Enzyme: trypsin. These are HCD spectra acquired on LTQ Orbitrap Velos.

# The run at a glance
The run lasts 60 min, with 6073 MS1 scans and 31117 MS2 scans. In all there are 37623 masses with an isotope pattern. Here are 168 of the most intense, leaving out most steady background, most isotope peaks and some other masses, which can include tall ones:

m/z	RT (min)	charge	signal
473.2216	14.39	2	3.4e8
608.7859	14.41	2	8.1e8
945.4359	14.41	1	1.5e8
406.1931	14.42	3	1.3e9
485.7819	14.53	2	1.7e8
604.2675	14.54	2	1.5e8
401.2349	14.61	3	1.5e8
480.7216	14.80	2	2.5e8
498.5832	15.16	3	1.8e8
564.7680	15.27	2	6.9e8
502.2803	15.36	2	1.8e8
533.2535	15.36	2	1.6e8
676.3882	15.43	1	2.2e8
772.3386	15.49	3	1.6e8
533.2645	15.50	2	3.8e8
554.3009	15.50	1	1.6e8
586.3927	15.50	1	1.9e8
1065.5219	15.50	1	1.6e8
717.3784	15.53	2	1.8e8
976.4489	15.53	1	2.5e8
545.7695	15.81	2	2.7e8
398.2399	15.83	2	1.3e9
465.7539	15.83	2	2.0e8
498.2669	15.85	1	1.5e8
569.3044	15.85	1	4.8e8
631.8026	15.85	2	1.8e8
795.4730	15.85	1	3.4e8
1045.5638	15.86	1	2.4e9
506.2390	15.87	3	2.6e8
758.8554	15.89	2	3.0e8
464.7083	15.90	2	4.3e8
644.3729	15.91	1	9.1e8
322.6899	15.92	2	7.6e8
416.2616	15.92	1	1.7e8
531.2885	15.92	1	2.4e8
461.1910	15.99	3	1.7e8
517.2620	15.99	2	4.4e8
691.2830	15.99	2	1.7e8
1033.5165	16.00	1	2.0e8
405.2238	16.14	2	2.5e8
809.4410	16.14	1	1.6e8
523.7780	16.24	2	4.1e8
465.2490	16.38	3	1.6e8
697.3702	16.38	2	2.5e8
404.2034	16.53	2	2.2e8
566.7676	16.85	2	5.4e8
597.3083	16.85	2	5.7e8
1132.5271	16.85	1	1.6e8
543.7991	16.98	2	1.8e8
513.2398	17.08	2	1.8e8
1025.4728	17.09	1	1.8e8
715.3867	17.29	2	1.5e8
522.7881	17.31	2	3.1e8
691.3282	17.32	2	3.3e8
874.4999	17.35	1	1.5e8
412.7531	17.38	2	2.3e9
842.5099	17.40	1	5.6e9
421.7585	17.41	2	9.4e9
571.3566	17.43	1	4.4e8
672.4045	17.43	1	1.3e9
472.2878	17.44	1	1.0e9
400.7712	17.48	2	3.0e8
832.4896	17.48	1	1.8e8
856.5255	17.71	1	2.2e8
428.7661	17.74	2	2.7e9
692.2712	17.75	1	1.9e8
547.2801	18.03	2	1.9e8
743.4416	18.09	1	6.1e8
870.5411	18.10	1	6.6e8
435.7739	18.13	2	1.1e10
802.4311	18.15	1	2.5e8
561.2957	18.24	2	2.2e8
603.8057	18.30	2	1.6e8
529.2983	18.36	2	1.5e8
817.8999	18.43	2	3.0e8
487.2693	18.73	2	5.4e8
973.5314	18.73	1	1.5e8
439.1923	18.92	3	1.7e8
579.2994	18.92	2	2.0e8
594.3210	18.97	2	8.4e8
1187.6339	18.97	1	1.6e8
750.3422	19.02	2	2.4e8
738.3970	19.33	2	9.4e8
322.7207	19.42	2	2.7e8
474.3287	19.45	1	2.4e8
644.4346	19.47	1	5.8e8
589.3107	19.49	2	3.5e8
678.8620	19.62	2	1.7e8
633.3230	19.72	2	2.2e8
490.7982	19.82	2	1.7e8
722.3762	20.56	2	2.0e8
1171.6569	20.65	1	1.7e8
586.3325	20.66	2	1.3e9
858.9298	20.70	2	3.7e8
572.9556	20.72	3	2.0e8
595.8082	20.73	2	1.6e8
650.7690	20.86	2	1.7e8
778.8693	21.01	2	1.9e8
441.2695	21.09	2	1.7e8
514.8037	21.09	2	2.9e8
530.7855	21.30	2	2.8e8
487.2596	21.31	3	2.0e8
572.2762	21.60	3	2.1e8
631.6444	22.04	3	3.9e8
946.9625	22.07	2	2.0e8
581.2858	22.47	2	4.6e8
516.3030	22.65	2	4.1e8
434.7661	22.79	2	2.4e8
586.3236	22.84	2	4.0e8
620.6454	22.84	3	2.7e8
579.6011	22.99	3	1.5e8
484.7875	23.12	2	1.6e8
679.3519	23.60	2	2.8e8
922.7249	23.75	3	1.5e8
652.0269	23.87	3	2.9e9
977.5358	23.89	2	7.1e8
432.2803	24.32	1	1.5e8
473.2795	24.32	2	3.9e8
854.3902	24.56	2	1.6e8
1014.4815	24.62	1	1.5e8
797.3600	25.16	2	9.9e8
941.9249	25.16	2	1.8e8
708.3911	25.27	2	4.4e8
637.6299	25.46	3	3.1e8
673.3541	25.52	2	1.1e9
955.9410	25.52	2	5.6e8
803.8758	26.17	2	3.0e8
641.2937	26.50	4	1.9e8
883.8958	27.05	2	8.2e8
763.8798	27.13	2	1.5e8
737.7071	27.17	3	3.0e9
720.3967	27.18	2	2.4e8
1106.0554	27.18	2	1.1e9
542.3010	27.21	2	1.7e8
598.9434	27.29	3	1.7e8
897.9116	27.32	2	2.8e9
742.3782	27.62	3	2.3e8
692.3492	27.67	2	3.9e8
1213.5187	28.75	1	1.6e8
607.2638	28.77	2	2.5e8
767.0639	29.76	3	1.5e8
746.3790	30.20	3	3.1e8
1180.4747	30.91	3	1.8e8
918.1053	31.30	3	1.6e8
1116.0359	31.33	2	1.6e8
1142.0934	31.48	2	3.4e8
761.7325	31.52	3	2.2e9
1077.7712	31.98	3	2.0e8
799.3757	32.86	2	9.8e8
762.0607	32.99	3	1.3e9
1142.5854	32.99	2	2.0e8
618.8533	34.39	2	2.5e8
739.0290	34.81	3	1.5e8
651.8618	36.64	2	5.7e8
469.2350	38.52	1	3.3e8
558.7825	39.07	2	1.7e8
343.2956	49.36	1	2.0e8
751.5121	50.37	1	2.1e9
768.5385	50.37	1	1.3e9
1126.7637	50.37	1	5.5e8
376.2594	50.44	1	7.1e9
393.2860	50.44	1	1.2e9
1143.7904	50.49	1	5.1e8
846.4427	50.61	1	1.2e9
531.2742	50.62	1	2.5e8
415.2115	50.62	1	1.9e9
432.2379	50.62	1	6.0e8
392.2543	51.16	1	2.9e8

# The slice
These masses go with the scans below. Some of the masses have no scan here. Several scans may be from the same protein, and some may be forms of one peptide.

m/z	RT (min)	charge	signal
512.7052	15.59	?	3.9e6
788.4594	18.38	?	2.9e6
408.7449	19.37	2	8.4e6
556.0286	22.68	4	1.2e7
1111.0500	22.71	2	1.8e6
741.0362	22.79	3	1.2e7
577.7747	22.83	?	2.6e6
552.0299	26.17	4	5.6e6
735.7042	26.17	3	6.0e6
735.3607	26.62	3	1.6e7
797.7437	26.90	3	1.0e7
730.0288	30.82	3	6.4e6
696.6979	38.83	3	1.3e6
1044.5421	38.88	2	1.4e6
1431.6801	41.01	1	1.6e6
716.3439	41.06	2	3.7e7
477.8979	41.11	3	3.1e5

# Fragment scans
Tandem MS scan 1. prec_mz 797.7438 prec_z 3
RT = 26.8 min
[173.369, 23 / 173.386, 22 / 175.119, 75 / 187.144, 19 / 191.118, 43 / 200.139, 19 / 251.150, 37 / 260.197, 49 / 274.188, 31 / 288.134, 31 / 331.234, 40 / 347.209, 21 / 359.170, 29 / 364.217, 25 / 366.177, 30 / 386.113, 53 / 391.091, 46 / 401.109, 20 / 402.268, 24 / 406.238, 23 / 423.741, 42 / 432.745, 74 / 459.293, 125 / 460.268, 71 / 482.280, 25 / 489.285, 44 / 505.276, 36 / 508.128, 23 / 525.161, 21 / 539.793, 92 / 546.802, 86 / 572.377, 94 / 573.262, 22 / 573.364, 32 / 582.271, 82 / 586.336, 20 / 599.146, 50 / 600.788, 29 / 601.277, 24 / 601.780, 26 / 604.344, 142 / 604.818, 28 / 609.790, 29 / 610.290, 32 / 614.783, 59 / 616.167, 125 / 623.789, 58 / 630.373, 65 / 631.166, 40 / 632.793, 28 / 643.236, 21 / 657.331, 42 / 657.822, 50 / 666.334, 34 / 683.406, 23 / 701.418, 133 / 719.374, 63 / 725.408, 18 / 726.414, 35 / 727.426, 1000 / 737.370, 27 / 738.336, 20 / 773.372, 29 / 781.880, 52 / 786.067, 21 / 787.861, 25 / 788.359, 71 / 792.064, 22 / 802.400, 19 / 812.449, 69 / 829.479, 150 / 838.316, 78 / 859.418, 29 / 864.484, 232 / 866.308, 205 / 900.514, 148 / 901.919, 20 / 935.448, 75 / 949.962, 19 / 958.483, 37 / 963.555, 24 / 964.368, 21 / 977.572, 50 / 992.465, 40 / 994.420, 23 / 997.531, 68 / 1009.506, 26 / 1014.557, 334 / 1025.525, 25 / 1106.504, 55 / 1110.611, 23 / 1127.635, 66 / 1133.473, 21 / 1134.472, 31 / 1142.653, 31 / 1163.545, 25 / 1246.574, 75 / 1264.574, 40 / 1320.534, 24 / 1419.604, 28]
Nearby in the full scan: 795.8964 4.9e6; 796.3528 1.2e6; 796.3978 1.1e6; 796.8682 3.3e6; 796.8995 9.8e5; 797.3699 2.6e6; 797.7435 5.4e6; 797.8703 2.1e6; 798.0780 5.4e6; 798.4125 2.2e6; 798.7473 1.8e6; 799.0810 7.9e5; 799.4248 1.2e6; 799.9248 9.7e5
Marked peaks: y2 = 260.197, y3 = 331.234, y4 = 402.268, y5 = 459.293, y6 = 572.377, y7 = 701.418, y8 = 829.479, y9 = 900.514, y10 = 1014.557, y11 = 1127.635, b2 = 200.139, b3 = 347.209, b5 = 505.276, b6 = 604.344, b7 = 719.374, b9 = 935.448, b10 = 992.465, b11 = 1106.504, b12 = 1163.545, b12^2+ = 582.271, b13 = 1264.574, b13^2+ = 632.793, b16^2+ = 781.880, y7-18 = 683.406, y8-17 = 812.449, y8-18^2+ = 406.238, y10-17 = 997.531, y11-17 = 1110.611, b6-18 = 586.336, b8-18 = 802.400, b12-18^2+ = 573.262, b13-18 = 1246.574, b13-18^2+ = 623.789, b16-17^2+ = 773.372, b18-17^2+ = 901.919, parent-17^3+ = 792.064
Call: KAFSAVDTDGNGTINAQELGAALK
ID confidence: confident
Could also be: none

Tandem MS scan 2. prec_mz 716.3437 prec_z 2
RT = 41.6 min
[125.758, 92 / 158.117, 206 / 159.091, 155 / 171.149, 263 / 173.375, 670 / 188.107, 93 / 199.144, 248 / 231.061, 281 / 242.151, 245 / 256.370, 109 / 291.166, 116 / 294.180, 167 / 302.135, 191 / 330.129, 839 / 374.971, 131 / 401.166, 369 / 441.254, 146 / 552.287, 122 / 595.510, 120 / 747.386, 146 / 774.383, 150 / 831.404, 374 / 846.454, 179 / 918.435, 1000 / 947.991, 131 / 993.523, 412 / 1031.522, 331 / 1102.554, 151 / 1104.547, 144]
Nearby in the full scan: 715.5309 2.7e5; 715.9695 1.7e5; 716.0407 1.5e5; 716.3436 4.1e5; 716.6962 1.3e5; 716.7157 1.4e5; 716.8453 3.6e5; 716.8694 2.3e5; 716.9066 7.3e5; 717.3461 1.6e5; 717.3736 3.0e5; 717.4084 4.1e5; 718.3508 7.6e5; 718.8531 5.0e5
Marked peaks: y2 = 294.180, y3 = 441.254, y6 = 774.383, y7 = 831.404, y8 = 918.435, y9 = 1031.522, y10 = 1102.554, b2 = 231.061, b3 = 330.129, b4 = 401.166, a3 = 302.135
Call: DDVALSGFADFFK
ID confidence: confident
Could also be: none

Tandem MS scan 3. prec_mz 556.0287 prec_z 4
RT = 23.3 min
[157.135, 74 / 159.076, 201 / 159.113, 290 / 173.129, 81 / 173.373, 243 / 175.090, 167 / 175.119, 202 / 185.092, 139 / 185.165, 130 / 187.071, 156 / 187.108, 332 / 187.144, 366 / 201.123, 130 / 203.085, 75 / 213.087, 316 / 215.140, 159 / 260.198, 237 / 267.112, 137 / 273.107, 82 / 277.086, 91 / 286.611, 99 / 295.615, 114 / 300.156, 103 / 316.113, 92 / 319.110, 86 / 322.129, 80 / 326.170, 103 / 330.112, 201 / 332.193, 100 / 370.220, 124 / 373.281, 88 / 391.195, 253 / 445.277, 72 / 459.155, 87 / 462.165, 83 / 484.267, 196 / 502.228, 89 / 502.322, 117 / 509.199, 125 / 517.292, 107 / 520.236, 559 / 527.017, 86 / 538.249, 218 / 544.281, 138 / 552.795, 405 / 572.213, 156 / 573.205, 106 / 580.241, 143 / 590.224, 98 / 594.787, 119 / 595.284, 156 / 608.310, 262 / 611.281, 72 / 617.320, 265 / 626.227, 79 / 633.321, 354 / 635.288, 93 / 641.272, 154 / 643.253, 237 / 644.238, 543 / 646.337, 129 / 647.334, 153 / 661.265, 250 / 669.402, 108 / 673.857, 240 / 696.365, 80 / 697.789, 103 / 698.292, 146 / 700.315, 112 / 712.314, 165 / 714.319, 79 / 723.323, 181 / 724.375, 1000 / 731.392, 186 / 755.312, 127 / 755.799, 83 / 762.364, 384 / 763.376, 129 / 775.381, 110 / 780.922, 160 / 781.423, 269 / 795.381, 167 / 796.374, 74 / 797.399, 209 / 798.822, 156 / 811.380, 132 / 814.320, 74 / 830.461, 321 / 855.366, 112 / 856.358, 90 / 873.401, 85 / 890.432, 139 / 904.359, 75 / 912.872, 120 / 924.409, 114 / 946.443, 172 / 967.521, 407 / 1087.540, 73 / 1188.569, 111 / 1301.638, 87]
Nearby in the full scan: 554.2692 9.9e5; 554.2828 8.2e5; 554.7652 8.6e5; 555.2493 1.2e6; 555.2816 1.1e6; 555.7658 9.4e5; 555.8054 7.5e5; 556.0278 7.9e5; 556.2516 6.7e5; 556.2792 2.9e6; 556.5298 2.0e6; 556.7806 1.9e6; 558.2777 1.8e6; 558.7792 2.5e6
Marked peaks: y2 = 260.198, y3 = 373.281, y3^2+ = 187.144, y4 = 502.322, y6 = 731.392, y7 = 830.461, y8 = 967.521, y8^2+ = 484.267, y9^2+ = 552.795, y10^2+ = 617.320, y11^2+ = 673.857, y12^2+ = 724.375, y13^2+ = 780.922, b5 = 590.224, b6 = 661.265, y9-17 = 1087.540, y9-17^2+ = 544.281, y10-18^2+ = 608.310, b3-17 = 330.112, b4-17 = 459.155, b5-18 = 572.213, b5-17 = 573.205, b6-18 = 643.253, b6-17 = 644.238, int AM[+15.9949]EN = 462.165, y13^2+ iso1 = 781.423
Call: QAM[+15.9949]ENALTIEHHVNDELLK
ID confidence: confident
Could also be: none

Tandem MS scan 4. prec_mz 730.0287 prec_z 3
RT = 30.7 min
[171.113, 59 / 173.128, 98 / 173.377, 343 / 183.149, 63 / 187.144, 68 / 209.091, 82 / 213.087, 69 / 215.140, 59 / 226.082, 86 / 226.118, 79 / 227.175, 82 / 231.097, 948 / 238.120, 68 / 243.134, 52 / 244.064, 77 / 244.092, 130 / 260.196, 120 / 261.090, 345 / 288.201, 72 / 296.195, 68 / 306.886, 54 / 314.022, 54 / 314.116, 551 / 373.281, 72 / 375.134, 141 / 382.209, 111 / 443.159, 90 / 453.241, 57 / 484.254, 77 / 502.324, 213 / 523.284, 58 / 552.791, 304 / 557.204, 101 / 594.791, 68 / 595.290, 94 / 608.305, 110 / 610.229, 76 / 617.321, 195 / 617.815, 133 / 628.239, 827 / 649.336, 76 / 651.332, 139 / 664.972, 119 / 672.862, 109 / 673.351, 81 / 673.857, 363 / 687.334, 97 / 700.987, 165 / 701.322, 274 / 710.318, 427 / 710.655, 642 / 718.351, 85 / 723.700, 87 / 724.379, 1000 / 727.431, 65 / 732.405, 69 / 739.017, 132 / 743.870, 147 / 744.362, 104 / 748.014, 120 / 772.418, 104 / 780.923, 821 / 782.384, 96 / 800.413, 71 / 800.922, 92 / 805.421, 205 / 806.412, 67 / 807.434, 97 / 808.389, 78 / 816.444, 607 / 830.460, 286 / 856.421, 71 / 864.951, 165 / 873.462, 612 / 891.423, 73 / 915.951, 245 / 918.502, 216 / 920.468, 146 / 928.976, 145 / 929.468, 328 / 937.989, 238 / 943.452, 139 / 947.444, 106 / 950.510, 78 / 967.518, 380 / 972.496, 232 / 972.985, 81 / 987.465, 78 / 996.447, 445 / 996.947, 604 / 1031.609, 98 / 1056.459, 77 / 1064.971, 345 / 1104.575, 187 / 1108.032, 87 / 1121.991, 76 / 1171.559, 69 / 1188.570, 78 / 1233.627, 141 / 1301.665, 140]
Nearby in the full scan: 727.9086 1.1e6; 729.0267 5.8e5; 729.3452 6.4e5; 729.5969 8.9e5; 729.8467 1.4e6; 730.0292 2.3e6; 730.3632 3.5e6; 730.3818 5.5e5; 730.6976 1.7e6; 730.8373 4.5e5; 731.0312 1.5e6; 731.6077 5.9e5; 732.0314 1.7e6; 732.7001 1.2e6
Against scan 3, the neutral mass is about 33.02 Da lighter. Recurring here: scan 3's y4, y7, y8, y9^2+, y10^2+, y11^2+, y12^2+ and y13^2+. Moved by the same mass: that scan's b5 to 557.204, b6 to 628.239.
Marked peaks: y2 = 260.196, y3 = 373.281, y3^2+ = 187.144, y4 = 502.324, y7 = 830.460, y8 = 967.518, y9 = 1104.575, y9^2+ = 552.791, y10 = 1233.627, y10^2+ = 617.321, y11^2+ = 673.857, y12^2+ = 724.379, y13^2+ = 780.923, y14^2+ = 816.444, y15^2+ = 873.462, y16^2+ = 937.989, b3 = 314.116, b4 = 443.159, b5 = 557.204, b6 = 628.239, y10-18^2+ = 608.305, y13-17^2+ = 772.418, y14-18^2+ = 807.434, y15-17^2+ = 864.951, y16-18^2+ = 928.976, y16-17^2+ = 929.468, b6-18 = 610.229, int LT = 215.140, int EN-18 = 226.082, int LL = 227.175, int IE = 243.134, int EN = 244.092, int ME = 261.090, int MEN = 375.134
Call: [-17.0265]-QAMENALTIEHHVNDELLK
ID confidence: confident
Could also be: none

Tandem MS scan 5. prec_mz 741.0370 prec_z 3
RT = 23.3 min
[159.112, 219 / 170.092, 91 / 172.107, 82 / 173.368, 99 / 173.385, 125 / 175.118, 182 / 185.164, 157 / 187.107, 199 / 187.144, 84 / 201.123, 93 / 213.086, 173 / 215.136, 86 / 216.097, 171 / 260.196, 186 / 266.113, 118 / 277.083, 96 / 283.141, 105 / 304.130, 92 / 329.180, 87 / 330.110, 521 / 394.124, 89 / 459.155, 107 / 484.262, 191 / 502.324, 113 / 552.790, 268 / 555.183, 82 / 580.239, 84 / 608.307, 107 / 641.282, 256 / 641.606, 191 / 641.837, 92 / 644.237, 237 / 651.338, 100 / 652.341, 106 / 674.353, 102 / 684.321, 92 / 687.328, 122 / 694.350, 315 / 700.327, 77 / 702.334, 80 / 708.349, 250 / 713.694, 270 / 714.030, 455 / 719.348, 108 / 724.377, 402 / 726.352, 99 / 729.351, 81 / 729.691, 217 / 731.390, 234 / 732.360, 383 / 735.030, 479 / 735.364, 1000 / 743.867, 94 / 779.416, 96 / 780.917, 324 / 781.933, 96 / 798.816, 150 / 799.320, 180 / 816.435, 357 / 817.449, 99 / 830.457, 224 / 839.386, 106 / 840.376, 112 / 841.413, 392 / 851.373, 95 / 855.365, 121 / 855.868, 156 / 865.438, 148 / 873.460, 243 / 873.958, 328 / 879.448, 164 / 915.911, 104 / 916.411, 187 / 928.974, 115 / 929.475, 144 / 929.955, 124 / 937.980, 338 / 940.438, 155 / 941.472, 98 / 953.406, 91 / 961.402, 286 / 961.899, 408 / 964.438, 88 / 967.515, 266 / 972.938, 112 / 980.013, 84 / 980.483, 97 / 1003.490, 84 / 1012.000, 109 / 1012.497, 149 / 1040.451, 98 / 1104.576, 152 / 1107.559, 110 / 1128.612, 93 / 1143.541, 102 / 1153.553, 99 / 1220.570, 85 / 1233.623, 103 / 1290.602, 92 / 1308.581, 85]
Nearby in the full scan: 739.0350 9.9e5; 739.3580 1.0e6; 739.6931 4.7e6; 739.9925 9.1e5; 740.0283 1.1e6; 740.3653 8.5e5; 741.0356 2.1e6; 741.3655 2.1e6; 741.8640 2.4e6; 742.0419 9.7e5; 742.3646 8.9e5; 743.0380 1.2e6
The same neutral mass as scan 3, at another charge and at about the same time. The peaks in common include scan 3's y4, y6, y7, y8, y8^2+, y9^2+, y12^2+ and y13^2+.
Marked peaks: y2 = 260.196, y3^2+ = 187.144, y4 = 502.324, y6 = 731.390, y7 = 830.457, y8 = 967.515, y8^2+ = 484.262, y9 = 1104.576, y9^2+ = 552.790, y10 = 1233.623, y12^2+ = 724.377, y13^2+ = 780.917, y14^2+ = 816.435, y15^2+ = 873.460, y16^2+ = 937.980, y10-18^2+ = 608.307, y16-18^2+ = 928.974, y16-17^2+ = 929.475, b3-64 = 283.141, b3-17 = 330.110, b4-17 = 459.155, b6-17 = 644.237, b16-18^2+ = 915.911, b17-17^2+ = 972.938, a2 = 172.107, parent-18^3+ = 735.030, parent-17^3+ = 735.364, y15^2+ iso1 = 873.958, b16-18^2+ iso1 = 916.411
Call: QAM[+15.9949]ENALTIEHHVNDELLK
ID confidence: confident
Could also be: none

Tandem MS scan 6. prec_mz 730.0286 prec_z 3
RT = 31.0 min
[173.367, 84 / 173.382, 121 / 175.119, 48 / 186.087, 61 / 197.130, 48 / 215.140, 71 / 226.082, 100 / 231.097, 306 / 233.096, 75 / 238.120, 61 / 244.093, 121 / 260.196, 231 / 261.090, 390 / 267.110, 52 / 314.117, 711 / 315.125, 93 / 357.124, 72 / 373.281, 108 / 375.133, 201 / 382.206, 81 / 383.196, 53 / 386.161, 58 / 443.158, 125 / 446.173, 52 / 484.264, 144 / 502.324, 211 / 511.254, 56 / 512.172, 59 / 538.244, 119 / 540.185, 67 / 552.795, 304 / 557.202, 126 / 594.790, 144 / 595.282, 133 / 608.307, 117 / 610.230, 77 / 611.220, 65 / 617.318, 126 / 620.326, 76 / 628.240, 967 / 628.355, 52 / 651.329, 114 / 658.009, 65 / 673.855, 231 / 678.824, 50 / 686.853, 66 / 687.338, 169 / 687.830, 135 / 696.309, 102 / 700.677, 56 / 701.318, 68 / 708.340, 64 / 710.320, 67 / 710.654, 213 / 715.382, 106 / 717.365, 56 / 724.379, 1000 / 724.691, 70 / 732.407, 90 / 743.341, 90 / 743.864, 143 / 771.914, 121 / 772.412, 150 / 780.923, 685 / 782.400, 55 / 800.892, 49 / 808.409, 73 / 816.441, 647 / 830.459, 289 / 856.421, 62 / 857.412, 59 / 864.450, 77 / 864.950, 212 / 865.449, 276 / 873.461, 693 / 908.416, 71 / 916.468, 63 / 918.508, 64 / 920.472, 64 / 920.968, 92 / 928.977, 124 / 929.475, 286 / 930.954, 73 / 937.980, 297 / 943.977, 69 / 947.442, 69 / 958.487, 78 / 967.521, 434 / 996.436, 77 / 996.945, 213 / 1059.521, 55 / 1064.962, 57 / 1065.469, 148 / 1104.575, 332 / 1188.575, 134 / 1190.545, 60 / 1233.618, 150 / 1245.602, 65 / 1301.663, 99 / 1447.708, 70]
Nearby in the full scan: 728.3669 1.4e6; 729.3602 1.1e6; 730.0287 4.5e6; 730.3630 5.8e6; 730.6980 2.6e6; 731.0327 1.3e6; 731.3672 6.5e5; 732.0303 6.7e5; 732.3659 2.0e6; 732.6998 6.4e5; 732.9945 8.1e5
The same precursor as scan 4 and at about the same time. The peaks in common include scan 4's y10, y10^2+, y11^2+, y12^2+, y13^2+, y14^2+, y15^2+ and y16^2+.
Marked peaks: y2 = 260.196, y3 = 373.281, y4 = 502.324, y7 = 830.459, y8 = 967.521, y8^2+ = 484.264, y9 = 1104.575, y9^2+ = 552.795, y10 = 1233.618, y10^2+ = 617.318, y11^2+ = 673.855, y12^2+ = 724.379, y13^2+ = 780.923, y14^2+ = 816.441, y15^2+ = 873.461, y16^2+ = 937.980, b3 = 314.117, b4 = 443.158, b5 = 557.202, b6 = 628.240, y10-18^2+ = 608.307, y12-18^2+ = 715.382, y13-18^2+ = 771.914, y13-17^2+ = 772.412, y15-18^2+ = 864.450, y15-17^2+ = 864.950, y16-18^2+ = 928.977, y16-17^2+ = 929.475, b6-18 = 610.230, b6-17 = 611.220, int NA = 186.087, int LT-18 = 197.130, int LT = 215.140, int EN-18 = 226.082, int ME-28 = 233.096, int EN = 244.093, int ME = 261.090, int EH = 267.110, int MEN-18 = 357.124, int MEN = 375.133, int AMEN = 446.173, y15-17^2+ iso1 = 865.449
Call: [-17.0265]-QAMENALTIEHHVNDELLK
ID confidence: confident
Could also be: none

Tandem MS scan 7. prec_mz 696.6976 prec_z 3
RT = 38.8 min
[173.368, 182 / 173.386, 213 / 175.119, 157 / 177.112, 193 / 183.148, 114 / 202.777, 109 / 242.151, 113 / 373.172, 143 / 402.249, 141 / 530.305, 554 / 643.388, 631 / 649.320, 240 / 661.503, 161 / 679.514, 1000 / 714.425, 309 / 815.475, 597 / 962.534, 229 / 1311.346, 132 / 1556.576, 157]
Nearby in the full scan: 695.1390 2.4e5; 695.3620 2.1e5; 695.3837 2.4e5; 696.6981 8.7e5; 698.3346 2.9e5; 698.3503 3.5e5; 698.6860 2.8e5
Marked peaks: y1 = 175.119, y3 = 402.249, y4 = 530.305, y5 = 643.388, y6 = 714.425, y7 = 815.475, y8 = 962.534, b4 = 373.172, b6 = 649.320, int IQ = 242.151
Call: IDSGLYLGSGYFTAIQNLR
ID confidence: confident
Could also be: none

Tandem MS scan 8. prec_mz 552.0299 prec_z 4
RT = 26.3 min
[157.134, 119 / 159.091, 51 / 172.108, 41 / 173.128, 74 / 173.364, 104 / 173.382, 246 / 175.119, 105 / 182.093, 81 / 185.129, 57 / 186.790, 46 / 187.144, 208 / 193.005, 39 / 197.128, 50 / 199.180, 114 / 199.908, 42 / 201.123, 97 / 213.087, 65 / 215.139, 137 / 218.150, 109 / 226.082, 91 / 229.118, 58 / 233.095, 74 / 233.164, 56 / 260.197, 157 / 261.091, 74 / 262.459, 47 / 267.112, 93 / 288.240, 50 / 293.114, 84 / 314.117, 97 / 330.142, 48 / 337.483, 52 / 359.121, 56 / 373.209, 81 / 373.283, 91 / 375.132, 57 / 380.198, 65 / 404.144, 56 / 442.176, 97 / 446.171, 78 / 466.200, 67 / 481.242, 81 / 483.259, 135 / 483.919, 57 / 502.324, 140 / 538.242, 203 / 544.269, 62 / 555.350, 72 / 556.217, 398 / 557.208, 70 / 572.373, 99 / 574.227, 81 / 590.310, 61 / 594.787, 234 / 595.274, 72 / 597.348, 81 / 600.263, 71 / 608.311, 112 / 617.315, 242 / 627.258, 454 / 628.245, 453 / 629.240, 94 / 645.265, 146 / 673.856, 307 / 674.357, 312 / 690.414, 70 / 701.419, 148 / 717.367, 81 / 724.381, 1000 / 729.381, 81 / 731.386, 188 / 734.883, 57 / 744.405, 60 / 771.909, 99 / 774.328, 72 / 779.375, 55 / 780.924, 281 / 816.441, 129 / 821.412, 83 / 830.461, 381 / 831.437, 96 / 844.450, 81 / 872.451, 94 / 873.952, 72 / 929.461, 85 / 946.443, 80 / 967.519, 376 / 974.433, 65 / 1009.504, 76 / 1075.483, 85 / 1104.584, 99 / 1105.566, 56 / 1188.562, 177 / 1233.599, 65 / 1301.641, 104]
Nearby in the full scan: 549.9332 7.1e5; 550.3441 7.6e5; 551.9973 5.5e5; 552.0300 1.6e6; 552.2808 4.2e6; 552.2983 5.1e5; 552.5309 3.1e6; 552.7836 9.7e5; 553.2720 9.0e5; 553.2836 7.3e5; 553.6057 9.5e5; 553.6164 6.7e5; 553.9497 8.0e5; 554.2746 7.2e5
Relative to scan 3, this peptide measures about 16.00 Da lighter. Recurring here: that scan's y4, y6, y7, y8, y10^2+, y11^2+, y12^2+ and y13^2+. Shifted by that mass: that scan's b5 to 574.227, b6 to 645.265.
Marked peaks: y2 = 260.197, y3 = 373.283, y3^2+ = 187.144, y4 = 502.324, y6 = 731.386, y7 = 830.461, y8 = 967.519, y9 = 1104.584, y10^2+ = 617.315, y11^2+ = 673.856, y12^2+ = 724.381, y12^3+ = 483.259, y13^2+ = 780.924, y14^2+ = 816.441, b5 = 574.227, b6 = 645.265, y10-18^2+ = 608.311, y16-17^2+ = 929.461, b2-18 = 182.093, b3-17 = 314.117, b4-18 = 442.176, b5-18 = 556.217, b5-17 = 557.208, b6-18 = 627.258, b6-17 = 628.245, a2 = 172.108, int AL-28 = 157.134, int AL = 185.129, int LT-18 = 197.128, int LT = 215.139, int ME-28 = 233.095, int ME = 261.091, int NDE = 359.121, int MEN = 375.132, int AMEN = 446.171, int TIEH = 481.242, y11^2+ iso1 = 674.357
Call: QAMENALTIEHHVNDELLK
ID confidence: confident
Could also be: none

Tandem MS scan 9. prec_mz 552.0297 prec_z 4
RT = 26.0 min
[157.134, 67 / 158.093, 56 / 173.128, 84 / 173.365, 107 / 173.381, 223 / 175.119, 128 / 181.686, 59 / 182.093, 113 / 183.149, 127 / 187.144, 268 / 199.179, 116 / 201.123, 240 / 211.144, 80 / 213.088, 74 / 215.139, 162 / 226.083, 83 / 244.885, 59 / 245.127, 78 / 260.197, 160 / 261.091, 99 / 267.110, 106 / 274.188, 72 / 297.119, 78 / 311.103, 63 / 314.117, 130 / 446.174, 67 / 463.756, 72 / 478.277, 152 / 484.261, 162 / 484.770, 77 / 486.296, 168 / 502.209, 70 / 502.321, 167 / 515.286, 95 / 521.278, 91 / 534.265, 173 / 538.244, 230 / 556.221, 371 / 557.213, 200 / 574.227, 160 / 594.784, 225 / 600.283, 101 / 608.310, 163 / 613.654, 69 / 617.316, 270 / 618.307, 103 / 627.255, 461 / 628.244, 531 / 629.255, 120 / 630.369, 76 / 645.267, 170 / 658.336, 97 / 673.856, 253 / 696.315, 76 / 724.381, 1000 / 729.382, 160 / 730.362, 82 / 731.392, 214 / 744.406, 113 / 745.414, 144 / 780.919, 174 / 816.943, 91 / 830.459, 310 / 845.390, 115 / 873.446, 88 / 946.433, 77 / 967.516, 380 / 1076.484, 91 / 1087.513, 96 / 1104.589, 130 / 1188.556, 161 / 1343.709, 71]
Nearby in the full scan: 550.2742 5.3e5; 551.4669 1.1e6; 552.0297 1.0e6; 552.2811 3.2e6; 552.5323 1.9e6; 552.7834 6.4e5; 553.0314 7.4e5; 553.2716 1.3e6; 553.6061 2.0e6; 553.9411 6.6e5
The same precursor as scan 8 and at about the same time. Recurring here: that scan's y6, y7, y8, y9, y10^2+, y11^2+, y12^2+ and y13^2+.
Marked peaks: y2 = 260.197, y3^2+ = 187.144, y4 = 502.321, y6 = 731.392, y7 = 830.459, y8 = 967.516, y8^2+ = 484.261, y9 = 1104.589, y10^2+ = 617.316, y11^2+ = 673.856, y12^2+ = 724.381, y13^2+ = 780.919, b5 = 574.227, b6 = 645.267, y10-18^2+ = 608.310, b2-18 = 182.093, b3-17 = 314.117, b5-18 = 556.221, b6-18 = 627.255, b6-17 = 628.244, int LT = 215.139, int ME = 261.091, int EH = 267.110
Call: QAMENALTIEHHVNDELLK
ID confidence: confident
Could also be: none

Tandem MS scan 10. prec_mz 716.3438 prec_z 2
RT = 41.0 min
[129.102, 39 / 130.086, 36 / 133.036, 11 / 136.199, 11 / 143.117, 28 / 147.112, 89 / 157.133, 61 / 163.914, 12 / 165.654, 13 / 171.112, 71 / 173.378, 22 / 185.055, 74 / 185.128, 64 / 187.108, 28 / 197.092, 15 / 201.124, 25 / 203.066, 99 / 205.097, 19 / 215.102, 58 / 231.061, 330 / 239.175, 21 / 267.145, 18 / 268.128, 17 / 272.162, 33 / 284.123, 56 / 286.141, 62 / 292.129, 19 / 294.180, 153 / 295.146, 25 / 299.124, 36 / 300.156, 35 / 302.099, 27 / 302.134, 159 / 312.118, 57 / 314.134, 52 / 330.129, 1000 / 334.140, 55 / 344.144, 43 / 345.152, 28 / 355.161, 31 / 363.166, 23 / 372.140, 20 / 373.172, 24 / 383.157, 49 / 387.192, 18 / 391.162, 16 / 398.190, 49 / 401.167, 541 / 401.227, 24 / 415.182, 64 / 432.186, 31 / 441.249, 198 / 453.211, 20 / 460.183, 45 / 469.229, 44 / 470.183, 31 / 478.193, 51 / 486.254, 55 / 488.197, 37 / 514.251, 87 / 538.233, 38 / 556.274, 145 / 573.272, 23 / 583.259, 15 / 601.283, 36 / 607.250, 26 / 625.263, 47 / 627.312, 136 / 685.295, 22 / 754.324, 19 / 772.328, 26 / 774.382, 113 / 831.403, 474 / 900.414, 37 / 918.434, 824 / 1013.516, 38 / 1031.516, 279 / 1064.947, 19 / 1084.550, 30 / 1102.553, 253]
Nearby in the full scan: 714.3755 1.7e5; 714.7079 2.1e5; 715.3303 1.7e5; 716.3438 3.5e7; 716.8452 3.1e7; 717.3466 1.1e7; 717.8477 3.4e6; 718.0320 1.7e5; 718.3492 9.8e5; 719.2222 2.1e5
Same precursor as scan 2. The peaks in common include scan 2's b4, y2, y3, y6, y7, y8, y9 and y10.
Marked peaks: y1 = 147.112, y2 = 294.180, y3 = 441.249, y4 = 556.274, y5 = 627.312, y6 = 774.382, y7 = 831.403, y8 = 918.434, y9 = 1031.516, y10 = 1102.553, b2 = 231.061, b3 = 330.129, b4 = 401.167, b5 = 514.251, b6 = 601.283, y1-18 = 129.102, y1-17 = 130.086, y9-18 = 1013.516, y10-18 = 1084.550, b3-18 = 312.118, b4-18 = 383.157, a2 = 203.066, a3 = 302.134, a4 = 373.172, a5 = 486.254, int VA-28 = 143.117, int AL-28 = 157.133, int VA = 171.112, int AL = 185.128, int DV-28 = 187.108, int LS = 201.124, int GF = 205.097, int DV = 215.102, int ALS = 272.162, int DVA = 286.141, int SGF = 292.129, int FF = 295.146, int FAD = 334.140, int SGFA = 363.166, int GFAD = 391.162
Call: DDVALSGFADFFK
ID confidence: confident
Could also be: none

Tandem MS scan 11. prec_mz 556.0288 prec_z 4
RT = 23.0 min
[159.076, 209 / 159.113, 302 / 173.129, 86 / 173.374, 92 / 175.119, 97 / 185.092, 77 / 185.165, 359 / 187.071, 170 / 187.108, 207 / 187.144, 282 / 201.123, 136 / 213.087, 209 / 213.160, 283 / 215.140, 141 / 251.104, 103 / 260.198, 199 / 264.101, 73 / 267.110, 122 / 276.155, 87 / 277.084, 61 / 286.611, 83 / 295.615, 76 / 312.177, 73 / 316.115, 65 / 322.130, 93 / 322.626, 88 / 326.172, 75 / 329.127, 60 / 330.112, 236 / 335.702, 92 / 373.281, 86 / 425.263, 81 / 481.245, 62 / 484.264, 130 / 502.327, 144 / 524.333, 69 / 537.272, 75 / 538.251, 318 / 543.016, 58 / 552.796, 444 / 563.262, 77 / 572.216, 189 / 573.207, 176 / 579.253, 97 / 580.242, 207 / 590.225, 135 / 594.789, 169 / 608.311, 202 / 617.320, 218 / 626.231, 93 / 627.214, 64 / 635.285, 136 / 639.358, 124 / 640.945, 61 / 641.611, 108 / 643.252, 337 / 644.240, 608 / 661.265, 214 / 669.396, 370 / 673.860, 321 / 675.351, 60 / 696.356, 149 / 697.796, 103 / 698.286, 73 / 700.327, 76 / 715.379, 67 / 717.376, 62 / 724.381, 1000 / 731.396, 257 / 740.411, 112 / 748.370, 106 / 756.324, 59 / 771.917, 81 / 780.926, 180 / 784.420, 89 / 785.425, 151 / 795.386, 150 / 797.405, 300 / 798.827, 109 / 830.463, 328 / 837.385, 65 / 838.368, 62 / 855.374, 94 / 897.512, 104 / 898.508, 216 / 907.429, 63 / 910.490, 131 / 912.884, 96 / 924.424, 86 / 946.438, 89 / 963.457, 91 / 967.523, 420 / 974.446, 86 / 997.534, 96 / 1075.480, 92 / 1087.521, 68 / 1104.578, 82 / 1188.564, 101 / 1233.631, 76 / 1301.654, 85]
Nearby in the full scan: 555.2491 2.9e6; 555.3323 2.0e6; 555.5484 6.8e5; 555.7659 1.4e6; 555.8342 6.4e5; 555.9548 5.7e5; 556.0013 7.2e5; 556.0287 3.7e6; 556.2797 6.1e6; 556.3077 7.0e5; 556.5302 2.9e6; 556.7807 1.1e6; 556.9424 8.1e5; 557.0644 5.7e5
The same precursor as scan 3 and at about the same time. Recurring here: that scan's y7, y8, y8^2+, y9^2+, y10^2+, y11^2+, y12^2+ and y13^2+.
Marked peaks: y2 = 260.198, y3 = 373.281, y3^2+ = 187.144, y4 = 502.327, y6 = 731.396, y7 = 830.463, y8 = 967.523, y8^2+ = 484.264, y9 = 1104.578, y9^2+ = 552.796, y10 = 1233.631, y10^2+ = 617.320, y11^2+ = 673.860, y12^2+ = 724.381, y13^2+ = 780.926, b5 = 590.225, b6 = 661.265, y10-18^2+ = 608.311, y12-18^2+ = 715.379, y13-18^2+ = 771.917, b3-18 = 329.127, b3-17 = 330.112, b5-18 = 572.216, b5-17 = 573.207, b6-18 = 643.252, b6-17 = 644.240, int LT = 215.140, int EH = 267.110, int M[+15.9949]E = 277.084, int TIEH = 481.245
Call: QAM[+15.9949]ENALTIEHHVNDELLK
ID confidence: confident
Could also be: none

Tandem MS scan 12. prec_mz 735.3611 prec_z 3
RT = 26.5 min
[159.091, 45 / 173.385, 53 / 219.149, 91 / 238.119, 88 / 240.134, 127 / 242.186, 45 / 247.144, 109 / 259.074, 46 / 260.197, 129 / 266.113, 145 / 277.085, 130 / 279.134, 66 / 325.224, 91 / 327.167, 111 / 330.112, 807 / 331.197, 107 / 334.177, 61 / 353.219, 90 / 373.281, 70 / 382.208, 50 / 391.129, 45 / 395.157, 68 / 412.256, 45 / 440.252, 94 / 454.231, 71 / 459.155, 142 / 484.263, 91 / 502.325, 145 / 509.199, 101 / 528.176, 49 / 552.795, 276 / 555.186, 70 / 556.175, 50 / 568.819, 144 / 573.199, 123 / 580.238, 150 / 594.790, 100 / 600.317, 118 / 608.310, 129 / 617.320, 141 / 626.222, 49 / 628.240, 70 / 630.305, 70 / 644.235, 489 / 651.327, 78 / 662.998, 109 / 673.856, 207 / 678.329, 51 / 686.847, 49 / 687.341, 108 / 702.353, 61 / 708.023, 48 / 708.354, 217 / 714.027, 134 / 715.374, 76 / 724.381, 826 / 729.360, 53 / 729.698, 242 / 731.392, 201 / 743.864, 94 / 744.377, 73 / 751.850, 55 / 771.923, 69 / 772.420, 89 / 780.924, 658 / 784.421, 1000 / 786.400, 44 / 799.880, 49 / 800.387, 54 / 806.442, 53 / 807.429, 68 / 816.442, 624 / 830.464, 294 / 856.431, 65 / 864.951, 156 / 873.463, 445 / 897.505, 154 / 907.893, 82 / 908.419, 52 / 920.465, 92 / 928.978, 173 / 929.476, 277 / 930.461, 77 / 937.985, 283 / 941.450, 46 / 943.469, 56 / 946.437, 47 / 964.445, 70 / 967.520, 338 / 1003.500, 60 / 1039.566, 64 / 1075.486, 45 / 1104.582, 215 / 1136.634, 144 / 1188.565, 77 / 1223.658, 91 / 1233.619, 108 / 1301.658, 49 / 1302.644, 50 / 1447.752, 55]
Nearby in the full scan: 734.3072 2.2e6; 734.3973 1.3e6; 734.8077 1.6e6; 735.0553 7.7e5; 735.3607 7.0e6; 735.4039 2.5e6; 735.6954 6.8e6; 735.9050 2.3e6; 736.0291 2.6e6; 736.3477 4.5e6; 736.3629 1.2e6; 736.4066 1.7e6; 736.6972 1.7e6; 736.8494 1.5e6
Against scan 4, this peptide measures about 16.00 Da heavier. Shared peaks include that scan's y10, y10^2+, y11^2+, y12^2+, y13^2+, y14^2+, y15^2+ and y16^2+. Shifted by that mass: that scan's b3 to 330.112, b4 to 459.155, b5 to 573.199, b6 to 644.235.
Marked peaks: y2 = 260.197, y3 = 373.281, y4 = 502.325, y6 = 731.392, y7 = 830.464, y8 = 967.520, y8^2+ = 484.263, y9 = 1104.582, y9^2+ = 552.795, y10 = 1233.619, y10^2+ = 617.320, y11^2+ = 673.856, y12 = 1447.752, y12^2+ = 724.381, y13^2+ = 780.924, y14^2+ = 816.442, y15^2+ = 873.463, y16^2+ = 937.985, b3 = 330.112, b4 = 459.155, b5 = 573.199, b6 = 644.235, y2-18 = 242.186, y10-18^2+ = 608.310, y12-18^2+ = 715.374, y13-18^2+ = 771.923, y14-18^2+ = 807.429, y15-17^2+ = 864.951, y16-18^2+ = 928.978, y16-17^2+ = 929.476, b3-64 = 266.113, b4-64 = 395.157, b5-64 = 509.199, b5-18 = 555.186, b5-17 = 556.175, b6-64 = 580.238, b6-18 = 626.222, b16-17^2+ = 907.893, parent-64^3+ = 714.027, parent-18^3+ = 729.360, int M[+15.9949]E-18 = 259.074, int M[+15.9949]E = 277.085, int M[+15.9949]EN = 391.129, y13-18^2+ iso1 = 772.420
Call: [-17.0265]-QAM[+15.9949]ENALTIEHHVNDELLK
ID confidence: confident
Could also be: none

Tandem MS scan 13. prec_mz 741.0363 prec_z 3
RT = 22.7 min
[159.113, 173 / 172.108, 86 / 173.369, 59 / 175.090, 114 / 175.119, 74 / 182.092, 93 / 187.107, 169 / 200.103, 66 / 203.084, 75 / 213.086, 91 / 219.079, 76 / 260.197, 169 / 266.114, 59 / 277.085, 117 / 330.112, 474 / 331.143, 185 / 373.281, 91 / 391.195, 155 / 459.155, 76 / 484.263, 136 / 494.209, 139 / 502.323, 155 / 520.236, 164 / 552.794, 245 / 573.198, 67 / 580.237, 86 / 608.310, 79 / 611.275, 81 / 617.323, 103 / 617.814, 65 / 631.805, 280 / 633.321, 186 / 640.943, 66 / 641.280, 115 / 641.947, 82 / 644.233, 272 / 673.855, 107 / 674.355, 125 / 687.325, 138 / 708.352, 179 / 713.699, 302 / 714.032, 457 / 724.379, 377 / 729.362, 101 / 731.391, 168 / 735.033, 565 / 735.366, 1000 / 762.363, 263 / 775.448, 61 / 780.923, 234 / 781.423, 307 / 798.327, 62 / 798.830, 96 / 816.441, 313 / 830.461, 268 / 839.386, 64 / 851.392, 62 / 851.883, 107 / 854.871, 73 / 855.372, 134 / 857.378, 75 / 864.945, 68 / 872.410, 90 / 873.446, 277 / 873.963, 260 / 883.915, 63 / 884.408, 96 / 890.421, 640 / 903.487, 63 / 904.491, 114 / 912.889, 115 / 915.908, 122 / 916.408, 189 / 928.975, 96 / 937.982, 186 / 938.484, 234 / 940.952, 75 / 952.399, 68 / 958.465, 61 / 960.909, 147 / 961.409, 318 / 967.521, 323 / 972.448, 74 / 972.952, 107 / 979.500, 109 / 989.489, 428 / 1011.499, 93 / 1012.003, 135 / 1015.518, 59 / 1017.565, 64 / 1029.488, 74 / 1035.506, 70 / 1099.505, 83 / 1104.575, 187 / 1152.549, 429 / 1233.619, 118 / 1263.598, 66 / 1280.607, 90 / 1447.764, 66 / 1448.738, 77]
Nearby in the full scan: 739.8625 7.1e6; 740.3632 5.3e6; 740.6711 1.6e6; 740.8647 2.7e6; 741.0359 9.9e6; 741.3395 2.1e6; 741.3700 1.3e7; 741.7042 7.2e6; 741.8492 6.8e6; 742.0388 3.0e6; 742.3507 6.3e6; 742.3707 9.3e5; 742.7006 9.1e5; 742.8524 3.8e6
Same neutral mass as scan 11, in a different charge state and at about the same time. The peaks in common include that scan's y8, y8^2+, y9, y9^2+, y10, y11^2+, y12^2+ and y13^2+.
Marked peaks: y2 = 260.197, y3 = 373.281, y4 = 502.323, y6 = 731.391, y7 = 830.461, y8 = 967.521, y8^2+ = 484.263, y9 = 1104.575, y9^2+ = 552.794, y10 = 1233.619, y11^2+ = 673.855, y12 = 1447.764, y12^2+ = 724.379, y13^2+ = 780.923, y14^2+ = 816.441, y16^2+ = 937.982, y17^2+ = 1011.499, b2 = 200.103, y10-18^2+ = 608.310, y15-17^2+ = 864.945, y16-18^2+ = 928.975, y17-64^2+ = 979.500, b2-18 = 182.092, b3-17 = 330.112, b4-17 = 459.155, b5-17 = 573.198, b6-17 = 644.233, b8-18 = 857.378, b10-18 = 1099.505, b15-18^2+ = 851.392, b15-17^2+ = 851.883, b16-18^2+ = 915.908, b17-18^2+ = 972.448, b18-17^2+ = 1029.488, a2 = 172.108, parent-18^3+ = 735.033, int AM[+15.9949] = 219.079, int M[+15.9949]E = 277.085, y11^2+ iso1 = 674.355, parent-18^3+ iso1 = 735.366, y13^2+ iso1 = 781.423, b16-18^2+ iso1 = 916.408, y16^2+ iso1 = 938.484, b17-18^2+ iso1 = 972.952, y17^2+ iso1 = 1012.003
Call: QAM[+15.9949]ENALTIEHHVNDELLK
ID confidence: confident
Could also be: none

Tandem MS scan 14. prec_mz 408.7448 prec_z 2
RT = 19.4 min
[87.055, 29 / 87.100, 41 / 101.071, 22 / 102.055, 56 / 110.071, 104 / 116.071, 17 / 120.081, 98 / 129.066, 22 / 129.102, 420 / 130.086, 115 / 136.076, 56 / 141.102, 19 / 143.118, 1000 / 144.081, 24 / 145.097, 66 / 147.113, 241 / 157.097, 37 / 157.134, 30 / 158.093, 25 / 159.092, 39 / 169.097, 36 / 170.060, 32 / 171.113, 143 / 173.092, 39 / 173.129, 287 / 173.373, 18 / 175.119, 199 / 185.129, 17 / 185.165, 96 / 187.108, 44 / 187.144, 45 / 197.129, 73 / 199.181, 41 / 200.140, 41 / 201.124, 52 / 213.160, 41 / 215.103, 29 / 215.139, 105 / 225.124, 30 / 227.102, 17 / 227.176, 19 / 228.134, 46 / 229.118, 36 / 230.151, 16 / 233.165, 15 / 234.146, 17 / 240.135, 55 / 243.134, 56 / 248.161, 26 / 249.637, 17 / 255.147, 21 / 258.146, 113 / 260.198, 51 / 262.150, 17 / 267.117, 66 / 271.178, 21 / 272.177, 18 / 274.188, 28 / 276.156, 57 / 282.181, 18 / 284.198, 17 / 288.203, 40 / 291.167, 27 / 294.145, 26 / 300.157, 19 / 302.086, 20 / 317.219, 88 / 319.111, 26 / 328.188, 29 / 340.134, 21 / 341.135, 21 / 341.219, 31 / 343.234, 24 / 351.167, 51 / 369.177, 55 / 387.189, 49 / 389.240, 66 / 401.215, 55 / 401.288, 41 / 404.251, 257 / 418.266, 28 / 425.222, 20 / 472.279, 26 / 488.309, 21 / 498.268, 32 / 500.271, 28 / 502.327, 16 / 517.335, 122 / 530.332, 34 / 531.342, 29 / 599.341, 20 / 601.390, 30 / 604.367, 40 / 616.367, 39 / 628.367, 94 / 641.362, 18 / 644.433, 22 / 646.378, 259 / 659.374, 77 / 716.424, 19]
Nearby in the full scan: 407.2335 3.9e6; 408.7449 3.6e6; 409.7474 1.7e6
Marked peaks: y1 = 147.113, y2 = 276.156, y3 = 389.240, y4 = 517.335, y5 = 646.378, b2 = 171.113, b3 = 300.157, y1-18 = 129.102, y1-17 = 130.086, y2-18 = 258.146, y5-18 = 628.367, a2 = 143.118, int EKIE = 500.271, immonium E = 102.055
Call: VAEKIEK
ID confidence: possible
Could also be: VADTIVAK (unlikely)

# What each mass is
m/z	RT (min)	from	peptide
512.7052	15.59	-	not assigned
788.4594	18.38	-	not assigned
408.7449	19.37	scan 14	VAEKIEK (uncertain)
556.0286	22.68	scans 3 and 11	QAM[+15.9949]ENALTIEHHVNDELLK
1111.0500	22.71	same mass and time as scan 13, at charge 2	QAM[+15.9949]ENALTIEHHVNDELLK
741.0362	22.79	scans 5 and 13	QAM[+15.9949]ENALTIEHHVNDELLK
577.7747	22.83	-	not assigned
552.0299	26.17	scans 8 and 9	QAMENALTIEHHVNDELLK
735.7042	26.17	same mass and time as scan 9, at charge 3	QAMENALTIEHHVNDELLK
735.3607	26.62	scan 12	[-17.0265]-QAM[+15.9949]ENALTIEHHVNDELLK
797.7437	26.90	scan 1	KAFSAVDTDGNGTINAQELGAALK
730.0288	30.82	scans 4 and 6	[-17.0265]-QAMENALTIEHHVNDELLK
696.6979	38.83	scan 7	IDSGLYLGSGYFTAIQNLR
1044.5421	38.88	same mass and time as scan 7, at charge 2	IDSGLYLGSGYFTAIQNLR
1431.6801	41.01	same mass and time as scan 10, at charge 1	DDVALSGFADFFK
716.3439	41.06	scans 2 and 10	DDVALSGFADFFK
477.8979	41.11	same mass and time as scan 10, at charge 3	DDVALSGFADFFK